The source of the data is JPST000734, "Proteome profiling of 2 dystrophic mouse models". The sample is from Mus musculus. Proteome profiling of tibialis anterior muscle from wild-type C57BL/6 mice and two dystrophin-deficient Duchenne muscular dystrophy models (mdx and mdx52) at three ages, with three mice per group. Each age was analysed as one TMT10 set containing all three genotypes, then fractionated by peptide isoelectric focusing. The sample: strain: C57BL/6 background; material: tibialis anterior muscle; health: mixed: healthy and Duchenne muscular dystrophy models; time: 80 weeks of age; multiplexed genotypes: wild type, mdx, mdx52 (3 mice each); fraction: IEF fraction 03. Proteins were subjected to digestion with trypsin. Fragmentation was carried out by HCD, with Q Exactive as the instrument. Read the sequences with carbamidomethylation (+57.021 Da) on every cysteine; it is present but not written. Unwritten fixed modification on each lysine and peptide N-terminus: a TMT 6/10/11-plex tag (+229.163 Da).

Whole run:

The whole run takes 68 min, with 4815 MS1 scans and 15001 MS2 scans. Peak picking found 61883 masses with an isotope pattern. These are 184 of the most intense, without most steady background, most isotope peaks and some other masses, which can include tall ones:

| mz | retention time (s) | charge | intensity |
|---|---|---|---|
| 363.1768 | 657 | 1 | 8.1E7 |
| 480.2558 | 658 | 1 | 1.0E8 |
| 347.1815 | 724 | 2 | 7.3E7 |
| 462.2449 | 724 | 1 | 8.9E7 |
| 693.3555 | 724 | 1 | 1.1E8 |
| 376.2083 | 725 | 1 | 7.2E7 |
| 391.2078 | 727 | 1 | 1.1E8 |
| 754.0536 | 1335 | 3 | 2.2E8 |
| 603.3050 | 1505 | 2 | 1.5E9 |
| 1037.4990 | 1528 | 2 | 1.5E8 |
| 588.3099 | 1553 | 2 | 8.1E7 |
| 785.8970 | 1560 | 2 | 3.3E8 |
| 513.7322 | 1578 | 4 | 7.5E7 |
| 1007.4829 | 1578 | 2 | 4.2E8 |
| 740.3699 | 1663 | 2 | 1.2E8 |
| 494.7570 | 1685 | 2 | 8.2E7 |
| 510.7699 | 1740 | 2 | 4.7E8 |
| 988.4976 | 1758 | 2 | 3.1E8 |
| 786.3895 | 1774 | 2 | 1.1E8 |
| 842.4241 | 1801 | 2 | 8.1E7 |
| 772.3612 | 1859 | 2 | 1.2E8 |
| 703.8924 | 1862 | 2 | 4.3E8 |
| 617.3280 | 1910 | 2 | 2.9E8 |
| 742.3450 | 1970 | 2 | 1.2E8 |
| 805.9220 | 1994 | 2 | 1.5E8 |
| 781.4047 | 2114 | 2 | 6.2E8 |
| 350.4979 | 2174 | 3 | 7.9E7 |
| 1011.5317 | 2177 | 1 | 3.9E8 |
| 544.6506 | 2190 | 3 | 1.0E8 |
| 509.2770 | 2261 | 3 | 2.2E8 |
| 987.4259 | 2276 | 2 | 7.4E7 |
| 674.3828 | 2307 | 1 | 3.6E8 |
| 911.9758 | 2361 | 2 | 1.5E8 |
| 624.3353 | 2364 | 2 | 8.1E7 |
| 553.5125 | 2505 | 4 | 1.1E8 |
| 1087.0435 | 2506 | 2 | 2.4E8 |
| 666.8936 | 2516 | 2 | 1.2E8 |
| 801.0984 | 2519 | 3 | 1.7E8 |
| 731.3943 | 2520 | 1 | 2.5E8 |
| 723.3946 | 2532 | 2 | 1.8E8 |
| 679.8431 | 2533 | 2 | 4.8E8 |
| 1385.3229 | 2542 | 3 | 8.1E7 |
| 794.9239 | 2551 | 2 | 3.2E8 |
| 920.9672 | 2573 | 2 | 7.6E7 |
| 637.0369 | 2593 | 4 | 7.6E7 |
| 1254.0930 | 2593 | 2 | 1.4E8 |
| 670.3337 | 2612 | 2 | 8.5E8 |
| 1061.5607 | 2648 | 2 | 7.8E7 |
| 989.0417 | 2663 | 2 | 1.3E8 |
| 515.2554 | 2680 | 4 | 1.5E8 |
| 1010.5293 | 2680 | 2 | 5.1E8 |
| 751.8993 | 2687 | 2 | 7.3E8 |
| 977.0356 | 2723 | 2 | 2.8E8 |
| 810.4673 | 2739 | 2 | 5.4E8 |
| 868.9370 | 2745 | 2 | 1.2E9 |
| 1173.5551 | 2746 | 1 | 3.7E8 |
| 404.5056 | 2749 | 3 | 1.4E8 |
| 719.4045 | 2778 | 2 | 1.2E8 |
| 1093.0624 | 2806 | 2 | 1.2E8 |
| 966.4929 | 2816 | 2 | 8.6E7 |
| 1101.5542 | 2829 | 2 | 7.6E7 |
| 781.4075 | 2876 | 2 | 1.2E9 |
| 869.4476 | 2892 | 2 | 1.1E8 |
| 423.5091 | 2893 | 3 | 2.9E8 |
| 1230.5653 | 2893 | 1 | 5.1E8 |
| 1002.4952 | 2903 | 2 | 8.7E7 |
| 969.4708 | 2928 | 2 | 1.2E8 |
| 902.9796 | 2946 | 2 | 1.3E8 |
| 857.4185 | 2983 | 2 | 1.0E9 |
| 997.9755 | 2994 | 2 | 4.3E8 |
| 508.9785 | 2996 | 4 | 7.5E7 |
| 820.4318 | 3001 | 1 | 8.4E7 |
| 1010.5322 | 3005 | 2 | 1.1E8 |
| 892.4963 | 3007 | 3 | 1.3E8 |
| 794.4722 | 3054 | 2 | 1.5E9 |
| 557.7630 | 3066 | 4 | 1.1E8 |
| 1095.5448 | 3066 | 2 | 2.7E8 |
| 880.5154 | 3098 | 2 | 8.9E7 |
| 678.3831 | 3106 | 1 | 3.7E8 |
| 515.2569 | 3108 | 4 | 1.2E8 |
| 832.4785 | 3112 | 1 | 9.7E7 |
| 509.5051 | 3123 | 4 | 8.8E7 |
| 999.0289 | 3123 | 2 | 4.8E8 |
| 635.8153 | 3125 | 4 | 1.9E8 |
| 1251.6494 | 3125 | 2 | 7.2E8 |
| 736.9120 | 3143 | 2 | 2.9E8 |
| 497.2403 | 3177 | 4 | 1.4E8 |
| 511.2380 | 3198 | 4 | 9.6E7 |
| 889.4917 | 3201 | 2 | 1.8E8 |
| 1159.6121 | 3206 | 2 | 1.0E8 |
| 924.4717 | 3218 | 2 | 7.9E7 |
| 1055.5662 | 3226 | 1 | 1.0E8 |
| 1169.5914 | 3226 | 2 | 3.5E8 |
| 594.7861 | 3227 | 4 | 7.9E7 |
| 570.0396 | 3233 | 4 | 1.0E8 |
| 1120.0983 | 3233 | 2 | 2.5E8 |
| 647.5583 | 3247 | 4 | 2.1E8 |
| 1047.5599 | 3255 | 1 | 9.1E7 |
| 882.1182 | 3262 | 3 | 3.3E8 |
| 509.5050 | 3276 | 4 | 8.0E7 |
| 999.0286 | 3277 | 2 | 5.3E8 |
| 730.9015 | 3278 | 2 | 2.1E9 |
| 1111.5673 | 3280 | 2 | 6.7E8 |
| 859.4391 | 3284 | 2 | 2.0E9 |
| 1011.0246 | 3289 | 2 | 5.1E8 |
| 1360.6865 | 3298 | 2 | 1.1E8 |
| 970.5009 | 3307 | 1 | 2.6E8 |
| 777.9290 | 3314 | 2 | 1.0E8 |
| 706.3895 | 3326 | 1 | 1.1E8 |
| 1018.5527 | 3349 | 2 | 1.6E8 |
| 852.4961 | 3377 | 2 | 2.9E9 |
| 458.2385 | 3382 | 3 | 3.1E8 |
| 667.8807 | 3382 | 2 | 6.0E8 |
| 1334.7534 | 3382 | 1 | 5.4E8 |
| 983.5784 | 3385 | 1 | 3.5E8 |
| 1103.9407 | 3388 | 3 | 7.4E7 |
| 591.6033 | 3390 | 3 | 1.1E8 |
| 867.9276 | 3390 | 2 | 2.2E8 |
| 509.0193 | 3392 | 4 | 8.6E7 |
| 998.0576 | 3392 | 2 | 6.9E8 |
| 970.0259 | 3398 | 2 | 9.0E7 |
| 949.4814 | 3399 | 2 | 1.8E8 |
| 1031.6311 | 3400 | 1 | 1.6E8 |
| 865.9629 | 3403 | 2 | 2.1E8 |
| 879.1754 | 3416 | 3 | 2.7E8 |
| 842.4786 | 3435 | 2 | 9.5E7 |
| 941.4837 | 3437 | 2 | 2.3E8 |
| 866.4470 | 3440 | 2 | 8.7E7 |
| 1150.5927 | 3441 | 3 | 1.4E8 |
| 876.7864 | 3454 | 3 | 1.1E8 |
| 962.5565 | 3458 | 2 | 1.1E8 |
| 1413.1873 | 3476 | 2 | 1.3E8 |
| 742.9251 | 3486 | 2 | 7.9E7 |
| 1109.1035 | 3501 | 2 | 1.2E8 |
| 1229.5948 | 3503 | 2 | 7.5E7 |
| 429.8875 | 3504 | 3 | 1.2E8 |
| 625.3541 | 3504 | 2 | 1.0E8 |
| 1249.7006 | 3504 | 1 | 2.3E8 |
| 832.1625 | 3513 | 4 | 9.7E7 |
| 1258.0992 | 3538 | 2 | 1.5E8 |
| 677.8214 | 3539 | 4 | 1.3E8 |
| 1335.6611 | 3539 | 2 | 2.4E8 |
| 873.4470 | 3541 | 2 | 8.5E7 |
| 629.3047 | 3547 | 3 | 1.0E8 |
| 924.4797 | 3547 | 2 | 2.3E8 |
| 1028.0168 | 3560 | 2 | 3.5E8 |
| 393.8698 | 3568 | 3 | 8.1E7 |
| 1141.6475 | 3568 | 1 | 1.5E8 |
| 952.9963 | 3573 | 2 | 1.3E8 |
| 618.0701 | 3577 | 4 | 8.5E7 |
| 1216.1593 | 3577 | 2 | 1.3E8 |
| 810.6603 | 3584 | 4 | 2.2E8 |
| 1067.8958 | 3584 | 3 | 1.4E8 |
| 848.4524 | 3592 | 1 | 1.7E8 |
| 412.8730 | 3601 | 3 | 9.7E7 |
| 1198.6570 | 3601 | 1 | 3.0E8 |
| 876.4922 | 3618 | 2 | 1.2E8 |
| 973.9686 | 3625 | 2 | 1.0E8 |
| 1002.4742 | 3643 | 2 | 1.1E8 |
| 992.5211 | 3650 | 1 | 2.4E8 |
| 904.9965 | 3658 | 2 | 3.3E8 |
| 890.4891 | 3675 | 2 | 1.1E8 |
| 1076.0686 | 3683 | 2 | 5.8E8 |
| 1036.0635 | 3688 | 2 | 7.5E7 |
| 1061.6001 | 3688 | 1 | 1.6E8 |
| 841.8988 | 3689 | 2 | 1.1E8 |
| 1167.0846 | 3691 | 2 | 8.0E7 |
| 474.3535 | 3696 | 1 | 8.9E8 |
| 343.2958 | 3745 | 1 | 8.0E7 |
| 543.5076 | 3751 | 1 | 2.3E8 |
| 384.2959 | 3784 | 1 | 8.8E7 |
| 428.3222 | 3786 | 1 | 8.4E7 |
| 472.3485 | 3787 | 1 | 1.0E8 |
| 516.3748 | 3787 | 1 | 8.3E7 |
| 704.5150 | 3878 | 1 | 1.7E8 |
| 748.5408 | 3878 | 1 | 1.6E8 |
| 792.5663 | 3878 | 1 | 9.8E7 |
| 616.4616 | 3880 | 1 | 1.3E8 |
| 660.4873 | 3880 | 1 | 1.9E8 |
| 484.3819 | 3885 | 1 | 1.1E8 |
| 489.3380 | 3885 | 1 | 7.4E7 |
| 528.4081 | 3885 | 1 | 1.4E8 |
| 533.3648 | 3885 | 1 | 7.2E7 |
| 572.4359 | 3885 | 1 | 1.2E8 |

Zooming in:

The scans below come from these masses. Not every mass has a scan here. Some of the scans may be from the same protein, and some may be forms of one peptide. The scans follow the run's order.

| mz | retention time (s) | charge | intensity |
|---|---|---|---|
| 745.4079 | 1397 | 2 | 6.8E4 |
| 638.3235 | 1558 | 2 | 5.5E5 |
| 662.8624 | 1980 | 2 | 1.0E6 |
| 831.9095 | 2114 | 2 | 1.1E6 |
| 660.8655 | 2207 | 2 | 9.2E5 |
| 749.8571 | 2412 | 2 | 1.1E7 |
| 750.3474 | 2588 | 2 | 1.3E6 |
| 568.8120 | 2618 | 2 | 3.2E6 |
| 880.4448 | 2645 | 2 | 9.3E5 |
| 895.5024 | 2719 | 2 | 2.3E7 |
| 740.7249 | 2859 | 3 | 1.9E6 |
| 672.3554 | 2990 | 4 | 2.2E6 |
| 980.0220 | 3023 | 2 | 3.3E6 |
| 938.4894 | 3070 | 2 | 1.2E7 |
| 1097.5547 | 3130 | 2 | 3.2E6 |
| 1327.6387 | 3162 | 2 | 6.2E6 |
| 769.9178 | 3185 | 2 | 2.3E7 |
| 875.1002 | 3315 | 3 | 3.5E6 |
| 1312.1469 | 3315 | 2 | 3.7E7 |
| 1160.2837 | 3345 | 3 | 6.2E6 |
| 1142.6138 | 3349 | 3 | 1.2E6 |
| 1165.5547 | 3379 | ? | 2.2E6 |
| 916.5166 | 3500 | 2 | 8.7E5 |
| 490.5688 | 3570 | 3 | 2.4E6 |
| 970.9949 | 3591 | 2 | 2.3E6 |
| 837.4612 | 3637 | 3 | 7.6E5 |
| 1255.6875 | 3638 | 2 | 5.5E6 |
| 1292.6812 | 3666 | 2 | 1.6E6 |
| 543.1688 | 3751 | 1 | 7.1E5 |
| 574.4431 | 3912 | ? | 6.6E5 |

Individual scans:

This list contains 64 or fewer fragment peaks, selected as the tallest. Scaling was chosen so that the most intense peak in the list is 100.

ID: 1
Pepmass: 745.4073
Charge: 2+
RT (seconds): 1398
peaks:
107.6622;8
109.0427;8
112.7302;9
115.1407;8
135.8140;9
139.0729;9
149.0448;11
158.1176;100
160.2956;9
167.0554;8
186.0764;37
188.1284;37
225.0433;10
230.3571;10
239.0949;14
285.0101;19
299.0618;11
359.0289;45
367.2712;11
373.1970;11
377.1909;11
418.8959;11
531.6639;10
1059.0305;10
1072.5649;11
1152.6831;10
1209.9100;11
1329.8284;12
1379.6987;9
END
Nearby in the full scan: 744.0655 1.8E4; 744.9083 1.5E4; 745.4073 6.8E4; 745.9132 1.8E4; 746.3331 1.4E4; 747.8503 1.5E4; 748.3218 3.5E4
Explained peaks: none made
Candidate: no peptide assigned

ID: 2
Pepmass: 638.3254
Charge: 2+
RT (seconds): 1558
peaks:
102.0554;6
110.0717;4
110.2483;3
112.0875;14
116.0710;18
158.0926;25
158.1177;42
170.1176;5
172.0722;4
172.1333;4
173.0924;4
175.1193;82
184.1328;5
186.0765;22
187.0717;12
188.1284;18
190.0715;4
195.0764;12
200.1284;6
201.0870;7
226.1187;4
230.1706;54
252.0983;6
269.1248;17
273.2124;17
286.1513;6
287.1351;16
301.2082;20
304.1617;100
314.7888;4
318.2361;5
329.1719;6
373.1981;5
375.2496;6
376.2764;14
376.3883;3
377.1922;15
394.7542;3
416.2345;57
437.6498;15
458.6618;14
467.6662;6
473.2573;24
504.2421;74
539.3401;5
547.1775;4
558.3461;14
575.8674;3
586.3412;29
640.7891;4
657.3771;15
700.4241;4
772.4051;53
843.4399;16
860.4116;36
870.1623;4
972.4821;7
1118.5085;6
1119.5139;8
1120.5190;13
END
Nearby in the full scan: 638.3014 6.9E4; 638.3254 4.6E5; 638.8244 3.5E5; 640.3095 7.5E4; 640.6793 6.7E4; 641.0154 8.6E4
Explained peaks: 175.1193: y1; 304.1617: y2; 504.2421: y4; 301.2082: b1; 772.4051: b6; 843.4399: b7; 972.4821: b8; 158.0926: y1-NH3; 286.1513: y2-H2O; 287.1351: y2-NH3; 273.2124: a1; 173.0924: int(EA-CO); 201.0870: int(EA); 102.0554: immonium E; 112.0875: immonium R-NH3; 230.1706: tag ion
Candidate: AEAAEAAEER
ID confidence: very likely
Source protein: Hamartin (Tsc1, Q9EP53)

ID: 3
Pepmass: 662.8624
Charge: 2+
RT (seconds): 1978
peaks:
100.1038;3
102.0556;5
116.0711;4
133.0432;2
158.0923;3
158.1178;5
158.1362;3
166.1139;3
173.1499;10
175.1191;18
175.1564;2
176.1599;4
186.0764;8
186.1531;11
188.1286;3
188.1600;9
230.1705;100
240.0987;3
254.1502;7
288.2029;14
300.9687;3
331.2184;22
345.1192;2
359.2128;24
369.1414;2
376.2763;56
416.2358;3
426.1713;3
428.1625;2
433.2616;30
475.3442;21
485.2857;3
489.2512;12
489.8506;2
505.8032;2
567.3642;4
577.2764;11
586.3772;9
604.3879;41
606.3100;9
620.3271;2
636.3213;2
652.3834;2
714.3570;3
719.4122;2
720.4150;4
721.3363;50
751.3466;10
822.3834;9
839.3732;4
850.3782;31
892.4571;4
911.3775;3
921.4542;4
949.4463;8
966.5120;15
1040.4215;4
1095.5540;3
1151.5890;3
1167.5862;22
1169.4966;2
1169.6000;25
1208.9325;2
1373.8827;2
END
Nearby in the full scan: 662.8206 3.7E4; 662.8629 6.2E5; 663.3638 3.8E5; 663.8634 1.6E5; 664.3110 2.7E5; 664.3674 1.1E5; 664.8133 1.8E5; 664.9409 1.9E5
Explained peaks: 376.2763: y1; 475.3442: y2; 604.3879: y3; 719.4122: y4; 966.5120: y6; 359.2128: b1; 416.2358: b2; 606.3100: b3; 721.3363: b4; 850.3782: b5; 949.4463: b6; 586.3772: y3-H2O; 892.4571: y5-NH3; 331.2184: a1; 822.3834: a5; 921.4542: a6; 102.0556: immonium E; 230.1705: tag ion
Candidate: EGW[Trp->Kynurenin]DEVK
ID confidence: very likely
Source protein: Nebulin (Neb, A0A571BF58)

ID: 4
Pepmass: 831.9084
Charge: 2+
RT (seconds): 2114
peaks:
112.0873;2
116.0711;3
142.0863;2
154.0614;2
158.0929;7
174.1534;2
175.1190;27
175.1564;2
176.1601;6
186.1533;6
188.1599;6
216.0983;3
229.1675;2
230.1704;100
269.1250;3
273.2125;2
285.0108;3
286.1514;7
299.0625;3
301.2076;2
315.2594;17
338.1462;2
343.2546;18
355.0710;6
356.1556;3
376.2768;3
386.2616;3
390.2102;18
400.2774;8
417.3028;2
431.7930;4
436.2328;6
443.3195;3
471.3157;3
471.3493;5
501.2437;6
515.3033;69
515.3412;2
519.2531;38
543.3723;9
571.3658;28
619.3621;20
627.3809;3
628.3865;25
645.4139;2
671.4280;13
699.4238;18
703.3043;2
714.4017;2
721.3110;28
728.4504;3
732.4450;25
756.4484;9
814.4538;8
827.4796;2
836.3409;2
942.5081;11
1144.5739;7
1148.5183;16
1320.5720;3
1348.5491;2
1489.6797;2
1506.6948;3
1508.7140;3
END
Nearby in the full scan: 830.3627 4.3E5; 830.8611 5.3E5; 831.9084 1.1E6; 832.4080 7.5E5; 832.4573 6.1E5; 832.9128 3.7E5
Explained peaks: 175.1190: y1; 390.2102: y3; 519.2531: y4; 721.3110: y6; 836.3409: y7; 1148.5183: y10; 1320.5720: y12; 343.2546: b1; 400.2774: b2; 515.3033: b3; 628.3865: b4; 756.4484: b5; 827.4796: b6; 942.5081: b7; 1144.5739: b9; 158.0929: y1-NH3; 286.1514: y2-NH3; 501.2437: y4-H2O; 703.3043: y6-H2O; 315.2594: a1; 728.4504: a5; 216.0983: int(SQ); 112.0873: immonium R-NH3; 230.1704: tag ion
Candidate: LGDLQADSDESQR
ID confidence: near certain
Source protein: Unconventional myosin-XVIIIa (Myo18a, A0A4Y5WWJ7)

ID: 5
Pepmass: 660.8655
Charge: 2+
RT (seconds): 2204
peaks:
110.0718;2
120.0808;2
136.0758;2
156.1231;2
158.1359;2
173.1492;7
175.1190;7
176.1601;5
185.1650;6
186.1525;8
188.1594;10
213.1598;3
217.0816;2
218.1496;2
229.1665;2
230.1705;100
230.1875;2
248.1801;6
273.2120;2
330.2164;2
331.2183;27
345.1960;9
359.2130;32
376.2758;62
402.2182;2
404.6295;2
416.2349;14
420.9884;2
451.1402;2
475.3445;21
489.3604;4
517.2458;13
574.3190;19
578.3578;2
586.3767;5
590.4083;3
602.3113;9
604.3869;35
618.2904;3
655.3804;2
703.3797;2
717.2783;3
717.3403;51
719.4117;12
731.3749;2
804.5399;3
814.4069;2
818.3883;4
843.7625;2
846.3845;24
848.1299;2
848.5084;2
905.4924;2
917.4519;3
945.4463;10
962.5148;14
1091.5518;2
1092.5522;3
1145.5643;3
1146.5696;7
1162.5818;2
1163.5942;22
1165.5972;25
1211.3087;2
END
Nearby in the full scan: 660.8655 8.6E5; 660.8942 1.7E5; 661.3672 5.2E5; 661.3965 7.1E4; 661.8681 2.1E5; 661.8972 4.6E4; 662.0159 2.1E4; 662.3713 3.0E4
Compared with scan 3, the neutral mass is about 3.99 Da lighter. Shared peaks include scan 3's b1, b2, y1, y2, y3 and y4. Moved by the same mass: that scan's b3 to 602.3113, b4 to 717.3403, b5 to 846.3845, b6 to 945.4463, y6 to 962.5148.
Explained peaks: 376.2758: y1; 475.3445: y2; 604.3869: y3; 719.4117: y4; 905.4924: y5; 962.5148: y6; 359.2130: b1; 416.2349: b2; 602.3113: b3; 717.3403: b4; 846.3845: b5; 945.4463: b6; 586.3767: y3-H2O; 331.2183: a1; 574.3190: a3; 818.3883: a5; 917.4519: a6; 230.1705: tag ion
Candidate: EGWDEVK
ID confidence: near certain
Source protein: Nebulin (Neb, A0A571BF58)

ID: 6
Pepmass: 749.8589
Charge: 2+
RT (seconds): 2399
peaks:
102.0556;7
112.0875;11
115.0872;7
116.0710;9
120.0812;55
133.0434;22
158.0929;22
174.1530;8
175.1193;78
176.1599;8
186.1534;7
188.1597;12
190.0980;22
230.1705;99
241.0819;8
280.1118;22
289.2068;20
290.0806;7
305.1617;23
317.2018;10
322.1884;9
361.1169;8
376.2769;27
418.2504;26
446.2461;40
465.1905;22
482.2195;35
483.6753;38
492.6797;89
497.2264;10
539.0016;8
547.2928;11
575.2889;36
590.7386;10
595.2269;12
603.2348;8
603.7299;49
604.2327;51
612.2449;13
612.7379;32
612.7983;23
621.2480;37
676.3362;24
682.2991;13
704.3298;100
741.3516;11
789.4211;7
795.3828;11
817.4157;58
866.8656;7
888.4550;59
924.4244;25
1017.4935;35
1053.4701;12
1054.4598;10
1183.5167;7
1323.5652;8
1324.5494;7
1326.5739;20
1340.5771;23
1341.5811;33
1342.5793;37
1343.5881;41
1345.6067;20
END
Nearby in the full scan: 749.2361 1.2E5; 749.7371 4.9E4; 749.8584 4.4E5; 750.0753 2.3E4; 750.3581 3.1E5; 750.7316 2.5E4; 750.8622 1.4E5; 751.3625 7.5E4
Explained peaks: 175.1193: y1; 322.1884: y2; 482.2195: y3; 682.2991: y5; 795.3828: y6; 924.4244: y7; 1053.4701: y8; 317.2018: b1; 446.2461: b2; 575.2889: b3; 704.3298: b4; 817.4157: b5; 888.4550: b6; 1017.4935: b7; 158.0929: y1-NH3; 305.1617: y2-NH3; 465.1905: y3-NH3; 289.2068: a1; 418.2504: a2; 547.2928: a3; 676.3362: a4; 789.4211: a5; 290.0806: int(EC); 361.1169: int(AEC); 102.0556: immonium E; 112.0875: immonium R-NH3; 120.0812: immonium F; 133.0434: immonium C(cam); 230.1705: tag ion
Candidate: SEEELAECFR
ID confidence: near certain
Source protein: Troponin C, skeletal muscle (Tnnc2, P20801)

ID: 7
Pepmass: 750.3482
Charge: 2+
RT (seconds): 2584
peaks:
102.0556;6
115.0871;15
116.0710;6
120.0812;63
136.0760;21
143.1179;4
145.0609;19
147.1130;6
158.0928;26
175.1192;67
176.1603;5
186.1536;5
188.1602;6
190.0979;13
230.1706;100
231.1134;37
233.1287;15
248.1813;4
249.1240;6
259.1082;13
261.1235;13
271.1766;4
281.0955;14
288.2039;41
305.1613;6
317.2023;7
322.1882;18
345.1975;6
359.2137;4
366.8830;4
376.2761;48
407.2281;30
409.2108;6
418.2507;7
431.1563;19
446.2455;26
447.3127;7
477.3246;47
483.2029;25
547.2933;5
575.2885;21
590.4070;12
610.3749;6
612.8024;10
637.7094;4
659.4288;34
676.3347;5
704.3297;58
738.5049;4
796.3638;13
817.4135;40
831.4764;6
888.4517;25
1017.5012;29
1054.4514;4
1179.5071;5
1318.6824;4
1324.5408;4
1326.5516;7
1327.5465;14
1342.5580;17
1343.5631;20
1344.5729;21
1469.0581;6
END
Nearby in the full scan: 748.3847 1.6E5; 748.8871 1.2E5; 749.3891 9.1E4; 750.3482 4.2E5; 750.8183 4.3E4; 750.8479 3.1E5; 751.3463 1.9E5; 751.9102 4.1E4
Explained peaks: none made
Candidate: not identified

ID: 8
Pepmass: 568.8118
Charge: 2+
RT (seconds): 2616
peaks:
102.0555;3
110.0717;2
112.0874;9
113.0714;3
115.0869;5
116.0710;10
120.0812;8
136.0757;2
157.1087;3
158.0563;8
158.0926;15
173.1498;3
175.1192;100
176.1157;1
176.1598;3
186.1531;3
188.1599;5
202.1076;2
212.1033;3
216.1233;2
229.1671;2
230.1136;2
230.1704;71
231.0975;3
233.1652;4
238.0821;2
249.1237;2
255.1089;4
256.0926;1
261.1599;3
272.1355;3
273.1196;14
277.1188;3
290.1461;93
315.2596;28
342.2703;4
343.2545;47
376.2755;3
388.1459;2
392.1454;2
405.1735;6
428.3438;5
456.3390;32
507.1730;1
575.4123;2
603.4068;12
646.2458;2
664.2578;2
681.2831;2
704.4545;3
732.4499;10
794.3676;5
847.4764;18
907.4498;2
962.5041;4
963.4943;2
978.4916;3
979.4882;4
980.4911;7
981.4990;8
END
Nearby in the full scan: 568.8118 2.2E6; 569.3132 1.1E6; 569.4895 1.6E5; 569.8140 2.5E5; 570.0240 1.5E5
Explained peaks: 175.1192: y1; 290.1461: y2; 405.1735: y3; 681.2831: y5; 794.3676: y6; 343.2545: b1; 456.3390: b2; 603.4068: b3; 732.4499: b4; 847.4764: b5; 962.5041: b6; 157.1087: y1-H2O; 158.0926: y1-NH3; 272.1355: y2-H2O; 273.1196: y2-NH3; 388.1459: y3-NH3; 664.2578: y5-NH3; 315.2596: a1; 428.3438: a2; 575.4123: a3; 704.4545: a4; 233.1652: int(IF-CO); 249.1237: int(FE-CO); 261.1599: int(IF); 277.1188: int(FE); 392.1454: int(FED); 507.1730: int(FEDD); 102.0555: immonium E; 112.0874: immonium R-NH3; 120.0812: immonium F; 230.1704: tag ion
Candidate: IIFEDDR
ID confidence: near certain
Source protein: Adenosine 5'-monophosphoramidase HINT1 (Hint1, P70349)

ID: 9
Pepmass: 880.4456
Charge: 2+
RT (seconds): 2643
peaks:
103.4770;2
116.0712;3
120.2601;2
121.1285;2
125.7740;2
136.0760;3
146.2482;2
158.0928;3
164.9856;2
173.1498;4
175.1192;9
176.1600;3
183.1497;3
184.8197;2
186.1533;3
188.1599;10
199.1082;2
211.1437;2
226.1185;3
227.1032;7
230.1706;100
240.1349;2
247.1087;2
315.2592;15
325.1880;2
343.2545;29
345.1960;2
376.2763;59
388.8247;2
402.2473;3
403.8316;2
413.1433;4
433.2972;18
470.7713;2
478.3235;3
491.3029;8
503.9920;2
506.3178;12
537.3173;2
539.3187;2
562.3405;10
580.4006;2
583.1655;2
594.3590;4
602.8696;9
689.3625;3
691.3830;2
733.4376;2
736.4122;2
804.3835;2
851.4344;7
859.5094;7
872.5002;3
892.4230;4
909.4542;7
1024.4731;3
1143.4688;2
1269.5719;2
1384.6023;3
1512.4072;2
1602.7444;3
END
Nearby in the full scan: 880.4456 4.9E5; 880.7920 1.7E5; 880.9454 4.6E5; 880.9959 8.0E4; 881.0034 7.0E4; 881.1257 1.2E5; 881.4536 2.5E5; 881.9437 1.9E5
Explained peaks: 376.2763: y1; 491.3029: y2; 562.3405: y3; 691.3830: y4; 909.4542: y5; 1024.4731: y6; 343.2545: b1; 506.3178: b2; 736.4122: b4; 851.4344: b5; 1384.6023: b9; 892.4230: y5-NH3; 315.2592: a1; 478.3235: a2; 136.0760: immonium Y; 230.1706: tag ion
Candidate: LYTEDW[Dioxidation]EADK
ID confidence: very likely
Source protein: Nebulin (Neb, A0A571BF58)

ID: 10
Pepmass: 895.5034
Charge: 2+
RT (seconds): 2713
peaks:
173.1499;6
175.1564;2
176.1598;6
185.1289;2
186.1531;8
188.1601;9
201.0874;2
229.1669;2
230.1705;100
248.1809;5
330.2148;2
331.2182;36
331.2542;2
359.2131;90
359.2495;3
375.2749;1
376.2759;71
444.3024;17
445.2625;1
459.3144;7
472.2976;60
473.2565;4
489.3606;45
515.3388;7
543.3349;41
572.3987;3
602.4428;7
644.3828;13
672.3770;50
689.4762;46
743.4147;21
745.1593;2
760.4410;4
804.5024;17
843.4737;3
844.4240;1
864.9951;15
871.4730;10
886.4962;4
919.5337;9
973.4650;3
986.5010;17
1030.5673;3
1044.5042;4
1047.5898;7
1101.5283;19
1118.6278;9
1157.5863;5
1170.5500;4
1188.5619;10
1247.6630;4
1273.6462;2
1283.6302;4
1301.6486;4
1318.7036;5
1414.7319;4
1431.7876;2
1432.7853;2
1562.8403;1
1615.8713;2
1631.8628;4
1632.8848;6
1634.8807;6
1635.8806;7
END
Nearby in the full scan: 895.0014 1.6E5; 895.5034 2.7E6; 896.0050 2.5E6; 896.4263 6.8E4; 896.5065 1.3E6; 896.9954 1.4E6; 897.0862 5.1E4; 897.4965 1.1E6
Explained peaks: 376.2759: y1; 489.3606: y2; 602.4428: y3; 689.4762: y4; 804.5024: y5; 919.5337: y6; 1047.5898: y7; 1118.6278: y8; 1247.6630: y9; 1318.7036: y10; 1431.7876: y11; 359.2131: b1; 472.2976: b2; 543.3349: b3; 672.3770: b4; 743.4147: b5; 871.4730: b6; 986.5010: b7; 1101.5283: b8; 1188.5619: b9; 1301.6486: b10; 1414.7319: b11; 359.2495: y1-NH3; 1030.5673: y7-NH3; 1170.5500: b9-H2O; 1283.6302: b10-H2O; 331.2182: a1; 444.3024: a2; 515.3388: a3; 644.3828: a4; 843.4737: a6; 1273.6462: a10; 886.4962: p-H2O²⁺; 185.1289: int(LA); 201.0874: int(AE); 230.1705: tag ion; 1432.7853: y11 13C
Candidate: ELAEAQDDSILK
ID confidence: near certain
Source protein: ATP synthase F(0) complex subunit e, mitochondrial (Atp5me, Q06185)

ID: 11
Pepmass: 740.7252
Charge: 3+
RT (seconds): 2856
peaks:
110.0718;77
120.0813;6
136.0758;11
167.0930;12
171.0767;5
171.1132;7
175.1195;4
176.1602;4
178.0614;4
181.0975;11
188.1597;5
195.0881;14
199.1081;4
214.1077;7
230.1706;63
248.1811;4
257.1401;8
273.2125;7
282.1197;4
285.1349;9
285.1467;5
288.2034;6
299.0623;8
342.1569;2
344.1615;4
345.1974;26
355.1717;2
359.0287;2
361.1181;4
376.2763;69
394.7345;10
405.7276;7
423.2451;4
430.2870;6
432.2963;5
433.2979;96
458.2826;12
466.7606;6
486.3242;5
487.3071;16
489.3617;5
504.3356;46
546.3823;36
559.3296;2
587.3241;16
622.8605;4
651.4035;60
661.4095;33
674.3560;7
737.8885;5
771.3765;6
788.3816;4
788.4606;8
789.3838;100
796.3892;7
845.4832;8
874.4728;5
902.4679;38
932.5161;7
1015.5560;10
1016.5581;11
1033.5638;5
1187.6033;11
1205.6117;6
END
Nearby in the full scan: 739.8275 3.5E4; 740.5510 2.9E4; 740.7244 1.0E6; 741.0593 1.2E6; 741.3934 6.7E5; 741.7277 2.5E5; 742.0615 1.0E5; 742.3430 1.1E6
Explained peaks: 376.2763: y1; 504.3356: y2; 651.4035: y3; 788.4606: y4; 394.7345: y4²⁺; 845.4832: y5; 423.2451: y5²⁺; 932.5161: y6; 466.7606: y6²⁺; 1033.5638: y7; 1205.6117: y9; 345.1974: b1; 458.2826: b2; 587.3241: b3; 674.3560: b4; 789.3838: b5; 902.4679: b6; 1015.5560: b7; 1187.6033: b9; 486.3242: y2-H2O; 487.3071: y2-NH3; 771.3765: b5-H2O; 430.2870: a2; 559.3296: a3; 874.4728: a6; 167.0930: int(GH-CO); 171.1132: int(IG); 195.0881: int(GH); 257.1401: int(HF-CO); 282.1197: int(SGH); 285.1349: int(HF); 342.1569: int(GHF); 110.0718: immonium H; 120.0813: immonium F; 230.1706: tag ion; 1016.5581: b7 13C
Candidate: DLESDIIGDTSGHFQK
ID confidence: near certain
Source protein: Annexin A6 (Anxa6, P14824)

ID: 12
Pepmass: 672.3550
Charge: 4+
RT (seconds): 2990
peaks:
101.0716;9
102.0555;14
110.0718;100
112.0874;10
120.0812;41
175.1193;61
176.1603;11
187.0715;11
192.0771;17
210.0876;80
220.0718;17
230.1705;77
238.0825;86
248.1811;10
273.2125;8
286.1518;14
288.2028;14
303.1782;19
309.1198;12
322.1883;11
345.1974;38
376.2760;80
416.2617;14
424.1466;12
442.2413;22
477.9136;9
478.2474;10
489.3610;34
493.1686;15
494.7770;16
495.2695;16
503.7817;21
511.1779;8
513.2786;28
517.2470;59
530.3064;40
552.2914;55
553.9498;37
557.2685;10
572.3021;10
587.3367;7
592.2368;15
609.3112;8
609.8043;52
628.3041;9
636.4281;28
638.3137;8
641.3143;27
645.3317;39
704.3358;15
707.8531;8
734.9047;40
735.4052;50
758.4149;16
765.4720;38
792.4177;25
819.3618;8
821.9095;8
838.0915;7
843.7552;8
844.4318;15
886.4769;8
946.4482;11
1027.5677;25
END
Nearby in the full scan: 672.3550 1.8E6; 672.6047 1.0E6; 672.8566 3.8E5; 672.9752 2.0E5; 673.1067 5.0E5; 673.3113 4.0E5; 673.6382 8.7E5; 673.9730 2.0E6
Explained peaks: 376.2760: y1; 489.3610: y2; 636.4281: y3; 765.4720: y4; 1027.5677: y6; 734.9047: y10²⁺; 792.4177: y11²⁺; 345.1974: b1; 517.2470: b3; 494.7770: b5²⁺; 552.2914: b6²⁺; 609.8043: b7²⁺; 638.3137: b8²⁺; 477.9136: b9³⁺; 553.9498: b11³⁺; 641.3143: b13³⁺; 707.8531: b9-NH3²⁺; 821.9095: b11-NH3²⁺; 442.2413: int(DGRI); 587.3367: int(DKN); 102.0555: immonium E; 112.0874: immonium R-NH3; 120.0812: immonium F; 230.1705: tag ion; 478.2474: b9³⁺ 13C; 735.4052: y10²⁺ 13C
Candidate: DGDKNN[Deamidated]DGRIDFDEFLK
ID confidence: likely
Also possible: DGDKN[Deamidated]NDGRIDFDEFLK (long shot)
Same sequence; the site is what is uncertain.
Source protein: Troponin C, skeletal muscle (Tnnc2, P20801)

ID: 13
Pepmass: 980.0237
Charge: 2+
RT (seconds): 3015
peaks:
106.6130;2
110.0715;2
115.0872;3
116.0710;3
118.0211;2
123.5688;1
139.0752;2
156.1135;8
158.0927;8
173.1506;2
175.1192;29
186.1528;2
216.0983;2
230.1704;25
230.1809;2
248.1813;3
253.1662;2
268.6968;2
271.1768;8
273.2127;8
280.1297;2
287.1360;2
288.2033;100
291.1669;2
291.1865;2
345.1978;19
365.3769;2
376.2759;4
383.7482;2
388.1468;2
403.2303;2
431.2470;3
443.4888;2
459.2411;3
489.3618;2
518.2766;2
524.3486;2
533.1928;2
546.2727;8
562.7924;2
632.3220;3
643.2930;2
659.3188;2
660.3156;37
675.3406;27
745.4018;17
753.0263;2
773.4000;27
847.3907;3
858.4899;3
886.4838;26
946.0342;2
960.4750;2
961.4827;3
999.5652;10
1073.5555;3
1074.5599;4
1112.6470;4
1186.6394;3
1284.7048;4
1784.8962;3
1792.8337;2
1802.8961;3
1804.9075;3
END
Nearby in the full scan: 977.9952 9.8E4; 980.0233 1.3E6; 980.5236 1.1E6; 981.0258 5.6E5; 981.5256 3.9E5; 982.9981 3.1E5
Explained peaks: 175.1192: y1; 288.2033: y2; 403.2303: y3; 675.3406: y6; 847.3907: y8; 960.4750: y9; 1073.5555: y10; 1186.6394: y11; 345.1978: b1; 459.2411: b2; 546.2727: b3; 660.3156: b4; 773.4000: b5; 886.4838: b6; 999.5652: b7; 1112.6470: b8; 1284.7048: b10; 158.0927: y1-NH3; 271.1768: y2-NH3; 643.2930: b4-NH3; 431.2470: a2; 518.2766: a3; 632.3220: a4; 745.4018: a5; 858.4899: a6; 216.0983: int(SQ); 388.1468: int(GDSQ); 230.1704: tag ion; 1074.5599: y10 13C
Candidate: DNSNIILLGDSQGDLR
ID confidence: near certain
Source protein: Cytosolic 5'-nucleotidase 3A (Nt5c3a, Q9D020)

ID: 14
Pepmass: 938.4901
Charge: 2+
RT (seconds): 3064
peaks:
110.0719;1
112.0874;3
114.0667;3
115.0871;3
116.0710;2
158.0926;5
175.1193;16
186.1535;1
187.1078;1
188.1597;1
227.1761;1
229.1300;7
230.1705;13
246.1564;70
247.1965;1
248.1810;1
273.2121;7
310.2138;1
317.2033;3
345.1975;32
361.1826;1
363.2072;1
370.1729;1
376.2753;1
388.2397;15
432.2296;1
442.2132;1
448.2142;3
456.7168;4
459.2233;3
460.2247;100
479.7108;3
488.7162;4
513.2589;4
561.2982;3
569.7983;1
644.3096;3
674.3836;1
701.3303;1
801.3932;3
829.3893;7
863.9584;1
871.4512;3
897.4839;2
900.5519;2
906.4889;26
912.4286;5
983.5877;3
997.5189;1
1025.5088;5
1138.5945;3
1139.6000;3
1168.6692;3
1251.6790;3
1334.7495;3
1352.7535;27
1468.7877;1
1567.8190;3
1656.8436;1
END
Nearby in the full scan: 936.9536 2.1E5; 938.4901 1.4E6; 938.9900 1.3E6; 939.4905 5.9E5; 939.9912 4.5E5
Explained peaks: 175.1193: y1; 246.1564: y2; 361.1826: y3; 448.2142: y4; 561.2982: y5; 674.3836: y6; 900.5519: y8; 345.1975: b1; 460.2247: b2; 644.3096: b4; 701.3303: b5; 829.3893: b6; 158.0926: y1-NH3; 229.1300: y2-NH3; 983.5877: y9-CH4SO; 1168.6692: y11-CH4SO; 1352.7535: y13-CH4SO; 442.2132: b2-H2O; 912.4286: b7-CH4SO; 1025.5088: b8-CH4SO; 1138.5945: b9-CH4SO; 1251.6790: b10-CH4SO; 317.2033: a1; 432.2296: a2; 801.3932: a6; 906.4889: p-CH4SO²⁺; 227.1761: int(LL); 370.1729: int(PSGQ); 112.0874: immonium R-NH3; 230.1705: tag ion; 1139.6000: b9-CH4SO 13C
Candidate: DDPSGQM[Oxidation]LLLLSDAR
ID confidence: near certain
Source protein: Plectin (Plec, Q9QXS1)

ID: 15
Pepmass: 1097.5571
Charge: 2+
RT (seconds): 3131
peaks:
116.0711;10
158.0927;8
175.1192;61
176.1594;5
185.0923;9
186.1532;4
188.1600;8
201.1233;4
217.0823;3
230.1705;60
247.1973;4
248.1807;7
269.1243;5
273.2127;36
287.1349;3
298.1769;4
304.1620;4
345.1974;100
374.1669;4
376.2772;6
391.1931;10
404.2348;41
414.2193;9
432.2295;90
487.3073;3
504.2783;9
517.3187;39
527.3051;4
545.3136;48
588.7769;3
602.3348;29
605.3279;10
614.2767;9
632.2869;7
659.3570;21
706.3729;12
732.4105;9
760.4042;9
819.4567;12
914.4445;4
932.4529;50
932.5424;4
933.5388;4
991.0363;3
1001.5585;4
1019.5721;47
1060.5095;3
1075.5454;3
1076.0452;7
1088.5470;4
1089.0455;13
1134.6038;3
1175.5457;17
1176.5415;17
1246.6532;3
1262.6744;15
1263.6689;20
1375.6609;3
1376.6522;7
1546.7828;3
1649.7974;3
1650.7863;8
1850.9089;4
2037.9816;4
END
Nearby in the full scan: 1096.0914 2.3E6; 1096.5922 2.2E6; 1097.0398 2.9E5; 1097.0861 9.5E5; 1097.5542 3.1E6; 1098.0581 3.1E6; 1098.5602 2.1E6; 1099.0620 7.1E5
Explained peaks: 175.1192: y1; 304.1620: y2; 391.1931: y3; 504.2783: y4; 605.3279: y5; 706.3729: y6; 819.4567: y7; 932.5424: y8; 1019.5721: y9; 1134.6038: y10; 1649.7974: y16; 345.1974: b1; 432.2295: b2; 545.3136: b3; 602.3348: b4; 659.3570: b5; 760.4042: b6; 932.4529: b8; 1060.5095: b9; 1175.5457: b10; 1375.6609: b12; 158.0927: y1-NH3; 287.1349: y2-NH3; 374.1669: y3-NH3; 1001.5585: y9-H2O; 414.2193: b2-H2O; 527.3051: b3-H2O; 914.4445: b8-H2O; 404.2348: a2; 517.3187: a3; 732.4105: a6; 1088.5470: p-H2O²⁺; 1089.0455: p-NH3²⁺; 201.1233: int(SI); 217.0823: int(SE); 230.1705: tag ion; 1176.5415: b10 13C
Candidate: DSIGGTGDQDSLLTTLSER
ID confidence: near certain
Source protein: Unconventional myosin-XVIIIa (Myo18a, A0A4Y5WWJ7)

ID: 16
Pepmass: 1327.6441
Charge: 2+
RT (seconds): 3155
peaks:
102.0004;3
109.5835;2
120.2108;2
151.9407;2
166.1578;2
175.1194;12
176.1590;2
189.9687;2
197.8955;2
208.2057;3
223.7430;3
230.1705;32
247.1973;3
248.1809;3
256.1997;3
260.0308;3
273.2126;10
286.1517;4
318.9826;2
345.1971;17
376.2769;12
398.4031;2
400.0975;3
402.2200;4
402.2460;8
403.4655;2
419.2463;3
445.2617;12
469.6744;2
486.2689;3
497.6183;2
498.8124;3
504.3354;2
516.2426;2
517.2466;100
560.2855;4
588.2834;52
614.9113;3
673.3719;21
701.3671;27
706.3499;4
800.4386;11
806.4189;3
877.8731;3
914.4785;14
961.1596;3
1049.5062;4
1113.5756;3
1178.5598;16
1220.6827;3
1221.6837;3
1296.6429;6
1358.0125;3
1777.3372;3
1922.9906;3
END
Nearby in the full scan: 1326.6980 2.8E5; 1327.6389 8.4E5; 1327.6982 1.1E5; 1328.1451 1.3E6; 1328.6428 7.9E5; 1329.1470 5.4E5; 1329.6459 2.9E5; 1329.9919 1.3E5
Explained peaks: 175.1194: y1; 402.2460: y3; 345.1971: b1; 402.2200: b2; 517.2466: b3; 588.2834: b4; 701.3671: b5; 800.4386: b6; 914.4785: b7; 1113.5756: b9; 286.1517: y2-NH3; 486.2689: y4-NH3; 706.3499: y6-NH3; 806.4189: y7-CH4SO; 1178.5598: y10-CH4SO; 560.2855: a4; 673.3719: a5; 230.1705: tag ion
Candidate: DGDAIVNAQAIDEGWM[Oxidation]YGTVQR
ID confidence: very likely
Source protein: Nebulin (Neb, A0A571BF58)

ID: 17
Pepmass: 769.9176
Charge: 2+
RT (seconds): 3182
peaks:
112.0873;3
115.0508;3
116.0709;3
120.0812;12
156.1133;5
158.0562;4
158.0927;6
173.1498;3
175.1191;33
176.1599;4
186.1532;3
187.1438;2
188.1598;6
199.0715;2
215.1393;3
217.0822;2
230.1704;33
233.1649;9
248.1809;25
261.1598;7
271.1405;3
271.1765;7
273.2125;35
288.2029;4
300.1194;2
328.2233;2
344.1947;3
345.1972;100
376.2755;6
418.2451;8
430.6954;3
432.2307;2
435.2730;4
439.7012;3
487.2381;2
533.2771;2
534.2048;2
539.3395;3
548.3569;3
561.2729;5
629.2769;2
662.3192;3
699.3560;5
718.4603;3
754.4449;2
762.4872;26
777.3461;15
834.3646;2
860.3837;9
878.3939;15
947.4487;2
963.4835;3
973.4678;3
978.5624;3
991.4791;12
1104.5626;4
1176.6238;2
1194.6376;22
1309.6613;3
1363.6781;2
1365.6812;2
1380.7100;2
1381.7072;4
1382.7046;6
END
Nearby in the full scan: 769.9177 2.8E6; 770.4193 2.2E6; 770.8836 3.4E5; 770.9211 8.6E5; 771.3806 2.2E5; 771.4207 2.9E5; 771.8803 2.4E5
Explained peaks: 175.1191: y1; 288.2029: y2; 435.2730: y3; 548.3569: y4; 762.4872: y6; 978.5624: y8; 1194.6376: y10; 345.1972: b1; 432.2307: b2; 561.2729: b3; 662.3192: b4; 777.3461: b5; 878.3939: b6; 991.4791: b7; 1104.5626: b8; 158.0927: y1-NH3; 271.1765: y2-NH3; 418.2451: y3-NH3; 1176.6238: y10-H2O; 860.3837: b6-H2O; 973.4678: b7-H2O; 533.2771: a3; 963.4835: a7; 187.1438: int(TI-CO); 199.0715: int(SE-H2O); 215.1393: int(TI); 217.0822: int(SE); 233.1649: int(IF-CO); 261.1598: int(IF); 328.2233: int(TII); 112.0873: immonium R-NH3; 120.0812: immonium F; 230.1704: tag ion
Candidate: N[Deamidated]SETDTIIFIR
ID confidence: near certain
Source protein: Myosin-binding protein C, slow-type (Mybpc1, Q6P6L5)

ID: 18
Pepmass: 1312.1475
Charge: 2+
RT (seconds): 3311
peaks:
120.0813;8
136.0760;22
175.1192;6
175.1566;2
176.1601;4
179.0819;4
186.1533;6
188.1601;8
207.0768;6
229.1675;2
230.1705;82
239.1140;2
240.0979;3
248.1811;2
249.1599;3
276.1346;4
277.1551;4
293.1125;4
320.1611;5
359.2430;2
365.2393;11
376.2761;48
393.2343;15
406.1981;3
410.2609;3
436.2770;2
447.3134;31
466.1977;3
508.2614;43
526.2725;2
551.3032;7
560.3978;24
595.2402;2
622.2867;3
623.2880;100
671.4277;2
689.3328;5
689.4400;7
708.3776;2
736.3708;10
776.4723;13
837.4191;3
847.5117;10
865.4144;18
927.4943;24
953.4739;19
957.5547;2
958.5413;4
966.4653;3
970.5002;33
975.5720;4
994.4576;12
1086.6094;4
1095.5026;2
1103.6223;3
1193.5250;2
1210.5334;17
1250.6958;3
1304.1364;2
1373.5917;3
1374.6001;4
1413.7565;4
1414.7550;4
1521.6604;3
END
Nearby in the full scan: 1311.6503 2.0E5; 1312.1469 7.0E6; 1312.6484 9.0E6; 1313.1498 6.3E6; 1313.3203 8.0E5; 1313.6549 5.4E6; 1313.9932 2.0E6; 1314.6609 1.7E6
Explained peaks: 376.2761: y1; 447.3134: y2; 560.3978: y3; 689.4400: y4; 776.4723: y5; 847.5117: y6; 975.5720: y7; 1103.6223: y8; 1250.6958: y9; 1413.7565: y10; 393.2343: b1; 508.2614: b2; 623.2880: b3; 736.3708: b4; 865.4144: b5; 994.4576: b6; 1095.5026: b7; 1210.5334: b8; 1373.5917: b9; 671.4277: y4-H2O; 957.5547: y7-H2O; 958.5413: y7-NH3; 1086.6094: y8-NH3; 365.2393: a1; 708.3776: a4; 837.4191: a5; 966.4653: a6; 276.1346: int(FQ); 120.0813: immonium F; 136.0760: immonium Y; 230.1705: tag ion; 1374.6001: b9 13C; 1414.7550: y10 13C
Candidate: YDDIEETN[Deamidated]YFQQASELAK
ID confidence: near certain
Source protein: NADH-ubiquinone oxidoreductase 75 kDa subunit, mitochondrial (Ndufs1, Q91VD9)

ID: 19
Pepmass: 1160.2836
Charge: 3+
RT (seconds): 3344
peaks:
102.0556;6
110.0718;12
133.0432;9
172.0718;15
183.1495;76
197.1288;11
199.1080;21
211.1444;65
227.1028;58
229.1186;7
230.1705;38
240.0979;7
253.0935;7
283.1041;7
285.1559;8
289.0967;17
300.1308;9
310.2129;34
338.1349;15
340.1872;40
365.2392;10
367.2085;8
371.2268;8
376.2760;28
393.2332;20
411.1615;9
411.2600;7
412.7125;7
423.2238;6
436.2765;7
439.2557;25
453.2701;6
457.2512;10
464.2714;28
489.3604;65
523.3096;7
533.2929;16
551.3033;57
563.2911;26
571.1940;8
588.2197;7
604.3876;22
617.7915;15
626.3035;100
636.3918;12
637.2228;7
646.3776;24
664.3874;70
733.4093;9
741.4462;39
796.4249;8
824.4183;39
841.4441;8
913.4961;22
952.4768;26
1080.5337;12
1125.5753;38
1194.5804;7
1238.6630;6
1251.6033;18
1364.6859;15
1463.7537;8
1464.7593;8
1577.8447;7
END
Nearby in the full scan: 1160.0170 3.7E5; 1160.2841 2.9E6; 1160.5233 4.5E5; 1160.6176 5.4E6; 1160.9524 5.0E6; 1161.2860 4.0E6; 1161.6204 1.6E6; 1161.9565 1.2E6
Explained peaks: 376.2760: y1; 489.3604: y2; 604.3876: y3; 741.4462: y4; 371.2268: y4²⁺; 913.4961: y6; 457.2512: y6²⁺; 1125.5753: y8; 563.2911: y8²⁺; 1238.6630: y9; 1577.8447: y12; 1464.7593: y24²⁺; 393.2332: b1; 464.2714: b2; 551.3033: b3; 664.3874: b4; 824.4183: b5; 952.4768: b6; 1080.5337: b7; 1194.5804: b8; 1251.6033: b9; 1364.6859: b10; 1463.7537: b11; 533.2929: b3-H2O; 646.3776: b4-H2O; 365.2392: a1; 436.2765: a2; 523.3096: a3; 636.3918: a4; 796.4249: a5; 172.0718: int(NG); 183.1495: int(PI-CO); 197.1288: int(VP); 199.1080: int(EP-CO); 211.1444: int(PI); 227.1028: int(EP); 229.1186: int(VE); 253.0935: int(DH); 285.1559: int(NGI); 289.0967: int(CQ); 300.1308: int(QNG); 310.2129: int(IVP); 340.1872: int(PEI); 439.2557: int(PIVE); 453.2701: int(PEIL); 637.2228: int(PDGDHD); 102.0556: immonium E; 110.0718: immonium H; 133.0432: immonium C(cam); 230.1705: tag ion
Candidate: YASICQQNGIVPIVEPEILPDGDHDLK
ID confidence: near certain
Source protein: Fructose-bisphosphate aldolase A (Aldoa, P05064) (or a close relative)

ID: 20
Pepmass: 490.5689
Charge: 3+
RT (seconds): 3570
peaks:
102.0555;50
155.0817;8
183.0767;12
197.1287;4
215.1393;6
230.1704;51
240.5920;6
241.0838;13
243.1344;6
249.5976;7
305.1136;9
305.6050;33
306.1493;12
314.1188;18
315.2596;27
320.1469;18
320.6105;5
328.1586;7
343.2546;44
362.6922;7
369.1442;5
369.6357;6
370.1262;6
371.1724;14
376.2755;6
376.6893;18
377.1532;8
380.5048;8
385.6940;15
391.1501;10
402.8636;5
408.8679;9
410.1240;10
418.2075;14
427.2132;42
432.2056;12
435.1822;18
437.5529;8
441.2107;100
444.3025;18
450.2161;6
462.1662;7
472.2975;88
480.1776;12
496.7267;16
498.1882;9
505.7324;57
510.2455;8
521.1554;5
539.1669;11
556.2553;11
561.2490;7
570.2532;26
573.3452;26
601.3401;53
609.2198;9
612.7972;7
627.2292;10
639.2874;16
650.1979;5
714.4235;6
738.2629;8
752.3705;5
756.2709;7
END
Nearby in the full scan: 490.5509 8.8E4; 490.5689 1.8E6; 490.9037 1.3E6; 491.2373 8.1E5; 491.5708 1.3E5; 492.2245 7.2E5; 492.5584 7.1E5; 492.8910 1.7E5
Explained peaks: none made
Candidate: not identified

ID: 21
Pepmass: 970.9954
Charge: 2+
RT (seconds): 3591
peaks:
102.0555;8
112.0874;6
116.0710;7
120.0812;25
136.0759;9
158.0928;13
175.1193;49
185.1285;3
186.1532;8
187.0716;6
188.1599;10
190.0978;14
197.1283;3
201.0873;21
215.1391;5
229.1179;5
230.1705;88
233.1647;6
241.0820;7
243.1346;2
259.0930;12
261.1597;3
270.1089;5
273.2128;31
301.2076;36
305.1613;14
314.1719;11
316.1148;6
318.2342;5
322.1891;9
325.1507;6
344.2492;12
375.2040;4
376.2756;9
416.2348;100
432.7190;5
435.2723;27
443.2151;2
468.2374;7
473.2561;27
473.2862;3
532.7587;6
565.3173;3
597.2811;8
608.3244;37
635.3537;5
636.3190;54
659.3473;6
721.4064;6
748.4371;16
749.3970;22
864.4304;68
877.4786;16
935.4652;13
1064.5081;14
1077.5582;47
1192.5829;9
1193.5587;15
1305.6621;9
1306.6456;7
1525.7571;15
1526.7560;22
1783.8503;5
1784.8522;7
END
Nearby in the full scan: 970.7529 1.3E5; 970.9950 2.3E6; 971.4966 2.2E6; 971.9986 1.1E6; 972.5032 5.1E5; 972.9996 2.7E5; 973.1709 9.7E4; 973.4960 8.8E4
Explained peaks: 175.1193: y1; 322.1891: y2; 435.2723: y3; 635.3537: y5; 748.4371: y6; 877.4786: y7; 1077.5582: y9; 1192.5829: y10; 1305.6621: y11; 1525.7571: y13; 301.2076: b1; 416.2348: b2; 473.2561: b3; 636.3190: b4; 749.3970: b5; 864.4304: b6; 935.4652: b7; 1064.5081: b8; 1193.5587: b9; 1306.6456: b10; 158.0928: y1-NH3; 305.1613: y2-NH3; 273.2128: a1; 608.3244: a4; 721.4064: a5; 185.1285: int(LA); 187.0716: int(DA); 201.0873: int(AE); 215.1391: int(EL-CO); 229.1179: int(ID); 233.1647: int(IF-CO); 241.0820: int(EE-H2O); 243.1346: int(EL); 259.0930: int(EE); 261.1597: int(IF); 314.1719: int(ELA); 316.1148: int(DAE); 443.2151: int(AEEL); 102.0555: immonium E; 112.0874: immonium R-NH3; 120.0812: immonium F; 136.0759: immonium Y; 230.1705: tag ion; 1526.7560: y13 13C
Candidate: ADGYIDAEELAEIFR
ID confidence: near certain
Source protein: Troponin C, skeletal muscle (Tnnc2, P20801)

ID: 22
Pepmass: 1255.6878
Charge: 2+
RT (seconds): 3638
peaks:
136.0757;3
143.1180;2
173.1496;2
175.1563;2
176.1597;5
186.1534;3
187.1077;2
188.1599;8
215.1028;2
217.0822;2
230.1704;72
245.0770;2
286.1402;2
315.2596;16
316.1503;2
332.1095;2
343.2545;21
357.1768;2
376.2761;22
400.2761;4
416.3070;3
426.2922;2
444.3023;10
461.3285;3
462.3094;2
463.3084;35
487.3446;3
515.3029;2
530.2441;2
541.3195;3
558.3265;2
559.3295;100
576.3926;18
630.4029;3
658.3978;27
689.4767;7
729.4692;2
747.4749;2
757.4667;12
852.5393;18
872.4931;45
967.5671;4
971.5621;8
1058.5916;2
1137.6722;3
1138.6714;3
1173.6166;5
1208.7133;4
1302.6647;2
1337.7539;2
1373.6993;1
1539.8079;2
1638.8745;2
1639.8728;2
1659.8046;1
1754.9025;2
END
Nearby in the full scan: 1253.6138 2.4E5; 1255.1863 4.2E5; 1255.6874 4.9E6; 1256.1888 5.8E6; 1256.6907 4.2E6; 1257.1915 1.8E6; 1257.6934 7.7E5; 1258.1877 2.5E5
Explained peaks: 376.2761: y1; 463.3084: y2; 576.3926: y3; 689.4767: y4; 852.5393: y5; 967.5671: y6; 1137.6722: y8; 1208.7133: y9; 1337.7539: y10; 1539.8079: y12; 1638.8745: y13; 343.2545: b1; 444.3023: b2; 559.3295: b3; 658.3978: b4; 757.4667: b5; 872.4931: b6; 971.5621: b7; 1058.5916: b8; 1173.6166: b9; 1302.6647: b10; 1373.6993: b11; 426.2922: b2-H2O; 541.3195: b3-H2O; 315.2596: a1; 416.3070: a2; 630.4029: a4; 729.4692: a5; 187.1077: int(VS); 215.1028: int(DV); 217.0822: int(TD); 245.0770: int(DE); 286.1402: int(GLD); 316.1503: int(TDV); 332.1095: int(SDE); 357.1768: int(AGLD); 136.0757: immonium Y; 230.1704: tag ion; 1138.6714: y8 13C; 1639.8728: y13 13C
Candidate: LTDVVDVSDEAGLDYLLSK
ID confidence: near certain
Source protein: Synemin (Synm, Q70IV5)

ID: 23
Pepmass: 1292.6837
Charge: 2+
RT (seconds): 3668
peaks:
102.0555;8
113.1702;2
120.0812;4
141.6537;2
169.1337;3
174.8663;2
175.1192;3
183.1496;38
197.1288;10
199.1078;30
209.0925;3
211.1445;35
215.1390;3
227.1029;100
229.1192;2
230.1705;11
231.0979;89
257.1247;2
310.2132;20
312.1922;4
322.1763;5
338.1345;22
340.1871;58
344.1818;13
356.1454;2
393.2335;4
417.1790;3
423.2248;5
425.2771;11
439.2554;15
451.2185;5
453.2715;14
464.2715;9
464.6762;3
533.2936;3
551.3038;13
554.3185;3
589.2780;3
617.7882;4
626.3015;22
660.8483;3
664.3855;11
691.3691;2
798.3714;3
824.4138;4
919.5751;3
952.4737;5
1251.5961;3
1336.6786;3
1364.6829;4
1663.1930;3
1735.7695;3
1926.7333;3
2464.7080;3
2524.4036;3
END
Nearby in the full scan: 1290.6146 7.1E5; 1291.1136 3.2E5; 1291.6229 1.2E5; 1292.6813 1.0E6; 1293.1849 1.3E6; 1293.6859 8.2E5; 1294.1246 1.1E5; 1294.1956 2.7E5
Relative to scan 19, this peptide measures about 894.48 Da lighter. Shared peaks include that scan's b1, b2, b3, b4, b5, b6, b9 and b10. Moved by the same mass: that scan's y8 to 231.0979 (y2 here), y9 to 344.1818 (y3 here).
Explained peaks: 231.0979: y2; 344.1818: y3; 393.2335: b1; 464.2715: b2; 551.3038: b3; 664.3855: b4; 824.4138: b5; 952.4737: b6; 1251.5961: b9; 1364.6829: b10; 439.2554: y4-H2O; 533.2936: b3-H2O; 310.2132: int(IVP); 322.1763: int(PEI-H2O); 338.1345: int(EPE-H2O); 340.1871: int(PEI); 356.1454: int(EPE); 453.2715: int(PEIL); 102.0555: immonium E; 230.1705: tag ion
Candidate: YASICQQNGIVPIVEPEILPD
ID confidence: near certain
Source protein: Fructose-bisphosphate aldolase A (Aldoa, P05064) (or a close relative)

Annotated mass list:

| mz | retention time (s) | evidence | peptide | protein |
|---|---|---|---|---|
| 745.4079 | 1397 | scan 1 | unknown | - |
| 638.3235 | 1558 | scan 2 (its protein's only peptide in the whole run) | AEAAEAAEER | Tsc1 (rests on one peptide) |
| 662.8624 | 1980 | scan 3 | EGW[Trp->Kynurenin]DEVK | Neb |
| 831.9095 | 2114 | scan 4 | LGDLQADSDESQR | Myo18a |
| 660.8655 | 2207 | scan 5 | EGWDEVK | Neb |
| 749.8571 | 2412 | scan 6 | SEEELAECFR | Tnnc2 |
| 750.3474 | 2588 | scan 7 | unknown | - |
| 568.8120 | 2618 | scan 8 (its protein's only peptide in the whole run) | IIFEDDR | Hint1 (rests on one peptide) |
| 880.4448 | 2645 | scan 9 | LYTEDW[Dioxidation]EADK | Neb |
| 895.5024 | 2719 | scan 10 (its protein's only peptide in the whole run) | ELAEAQDDSILK | Atp5me (rests on one peptide) |
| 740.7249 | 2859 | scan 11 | DLESDIIGDTSGHFQK | Anxa6 |
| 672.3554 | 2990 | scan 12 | DGDKNN[Deamidated]DGRIDFDEFLK (site uncertain) | Tnnc2 |
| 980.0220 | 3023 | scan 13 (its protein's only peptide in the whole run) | DNSNIILLGDSQGDLR | Nt5c3a (rests on one peptide) |
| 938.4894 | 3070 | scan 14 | DDPSGQM[Oxidation]LLLLSDAR | Plec |
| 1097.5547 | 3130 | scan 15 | DSIGGTGDQDSLLTTLSER | Myo18a |
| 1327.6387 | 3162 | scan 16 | DGDAIVNAQAIDEGWM[Oxidation]YGTVQR | Neb |
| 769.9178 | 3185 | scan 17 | N[Deamidated]SETDTIIFIR | Mybpc1 |
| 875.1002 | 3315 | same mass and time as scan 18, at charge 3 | YDDIEETN[Deamidated]YFQQASELAK | Ndufs1 |
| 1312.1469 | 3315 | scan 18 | YDDIEETN[Deamidated]YFQQASELAK | Ndufs1 |
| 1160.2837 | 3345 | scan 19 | YASICQQNGIVPIVEPEILPDGDHDLK | Aldoa (or a close relative) |
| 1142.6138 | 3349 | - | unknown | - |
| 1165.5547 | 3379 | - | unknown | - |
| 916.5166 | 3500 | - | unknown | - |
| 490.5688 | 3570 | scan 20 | unknown | - |
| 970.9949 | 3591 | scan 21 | ADGYIDAEELAEIFR | Tnnc2 |
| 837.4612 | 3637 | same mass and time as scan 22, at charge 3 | LTDVVDVSDEAGLDYLLSK | Synm |
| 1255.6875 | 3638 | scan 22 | LTDVVDVSDEAGLDYLLSK | Synm |
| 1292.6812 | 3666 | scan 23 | YASICQQNGIVPIVEPEILPD | Aldoa (or a close relative) |
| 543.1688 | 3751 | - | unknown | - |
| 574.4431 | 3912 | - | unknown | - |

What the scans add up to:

- Scans 3, 5, 9 and 16: 3 peptides of Nebulin (Neb, A0A571BF58). These scans cover residues 201-210, 4699-4705 and 7487-7508 of its 7523 residues.
- Scans 4 and 15: 2 peptides of Unconventional myosin-XVIIIa (Myo18a, A0A4Y5WWJ7). These scans cover residues 1378-1390 and 2008-2026 of its 2409 residues.
- Scans 6, 12 and 21: 3 peptides of Troponin C, skeletal muscle (Tnnc2, P20801). These scans cover residues 92-101, 107-121 and 138-154 of its 160 residues.
- Scans 19 and 23: 2 peptides of Fructose-bisphosphate aldolase A (Aldoa, P05064). These scans cover residues 174-200 of its 364 residues. Each could also come from a close relative.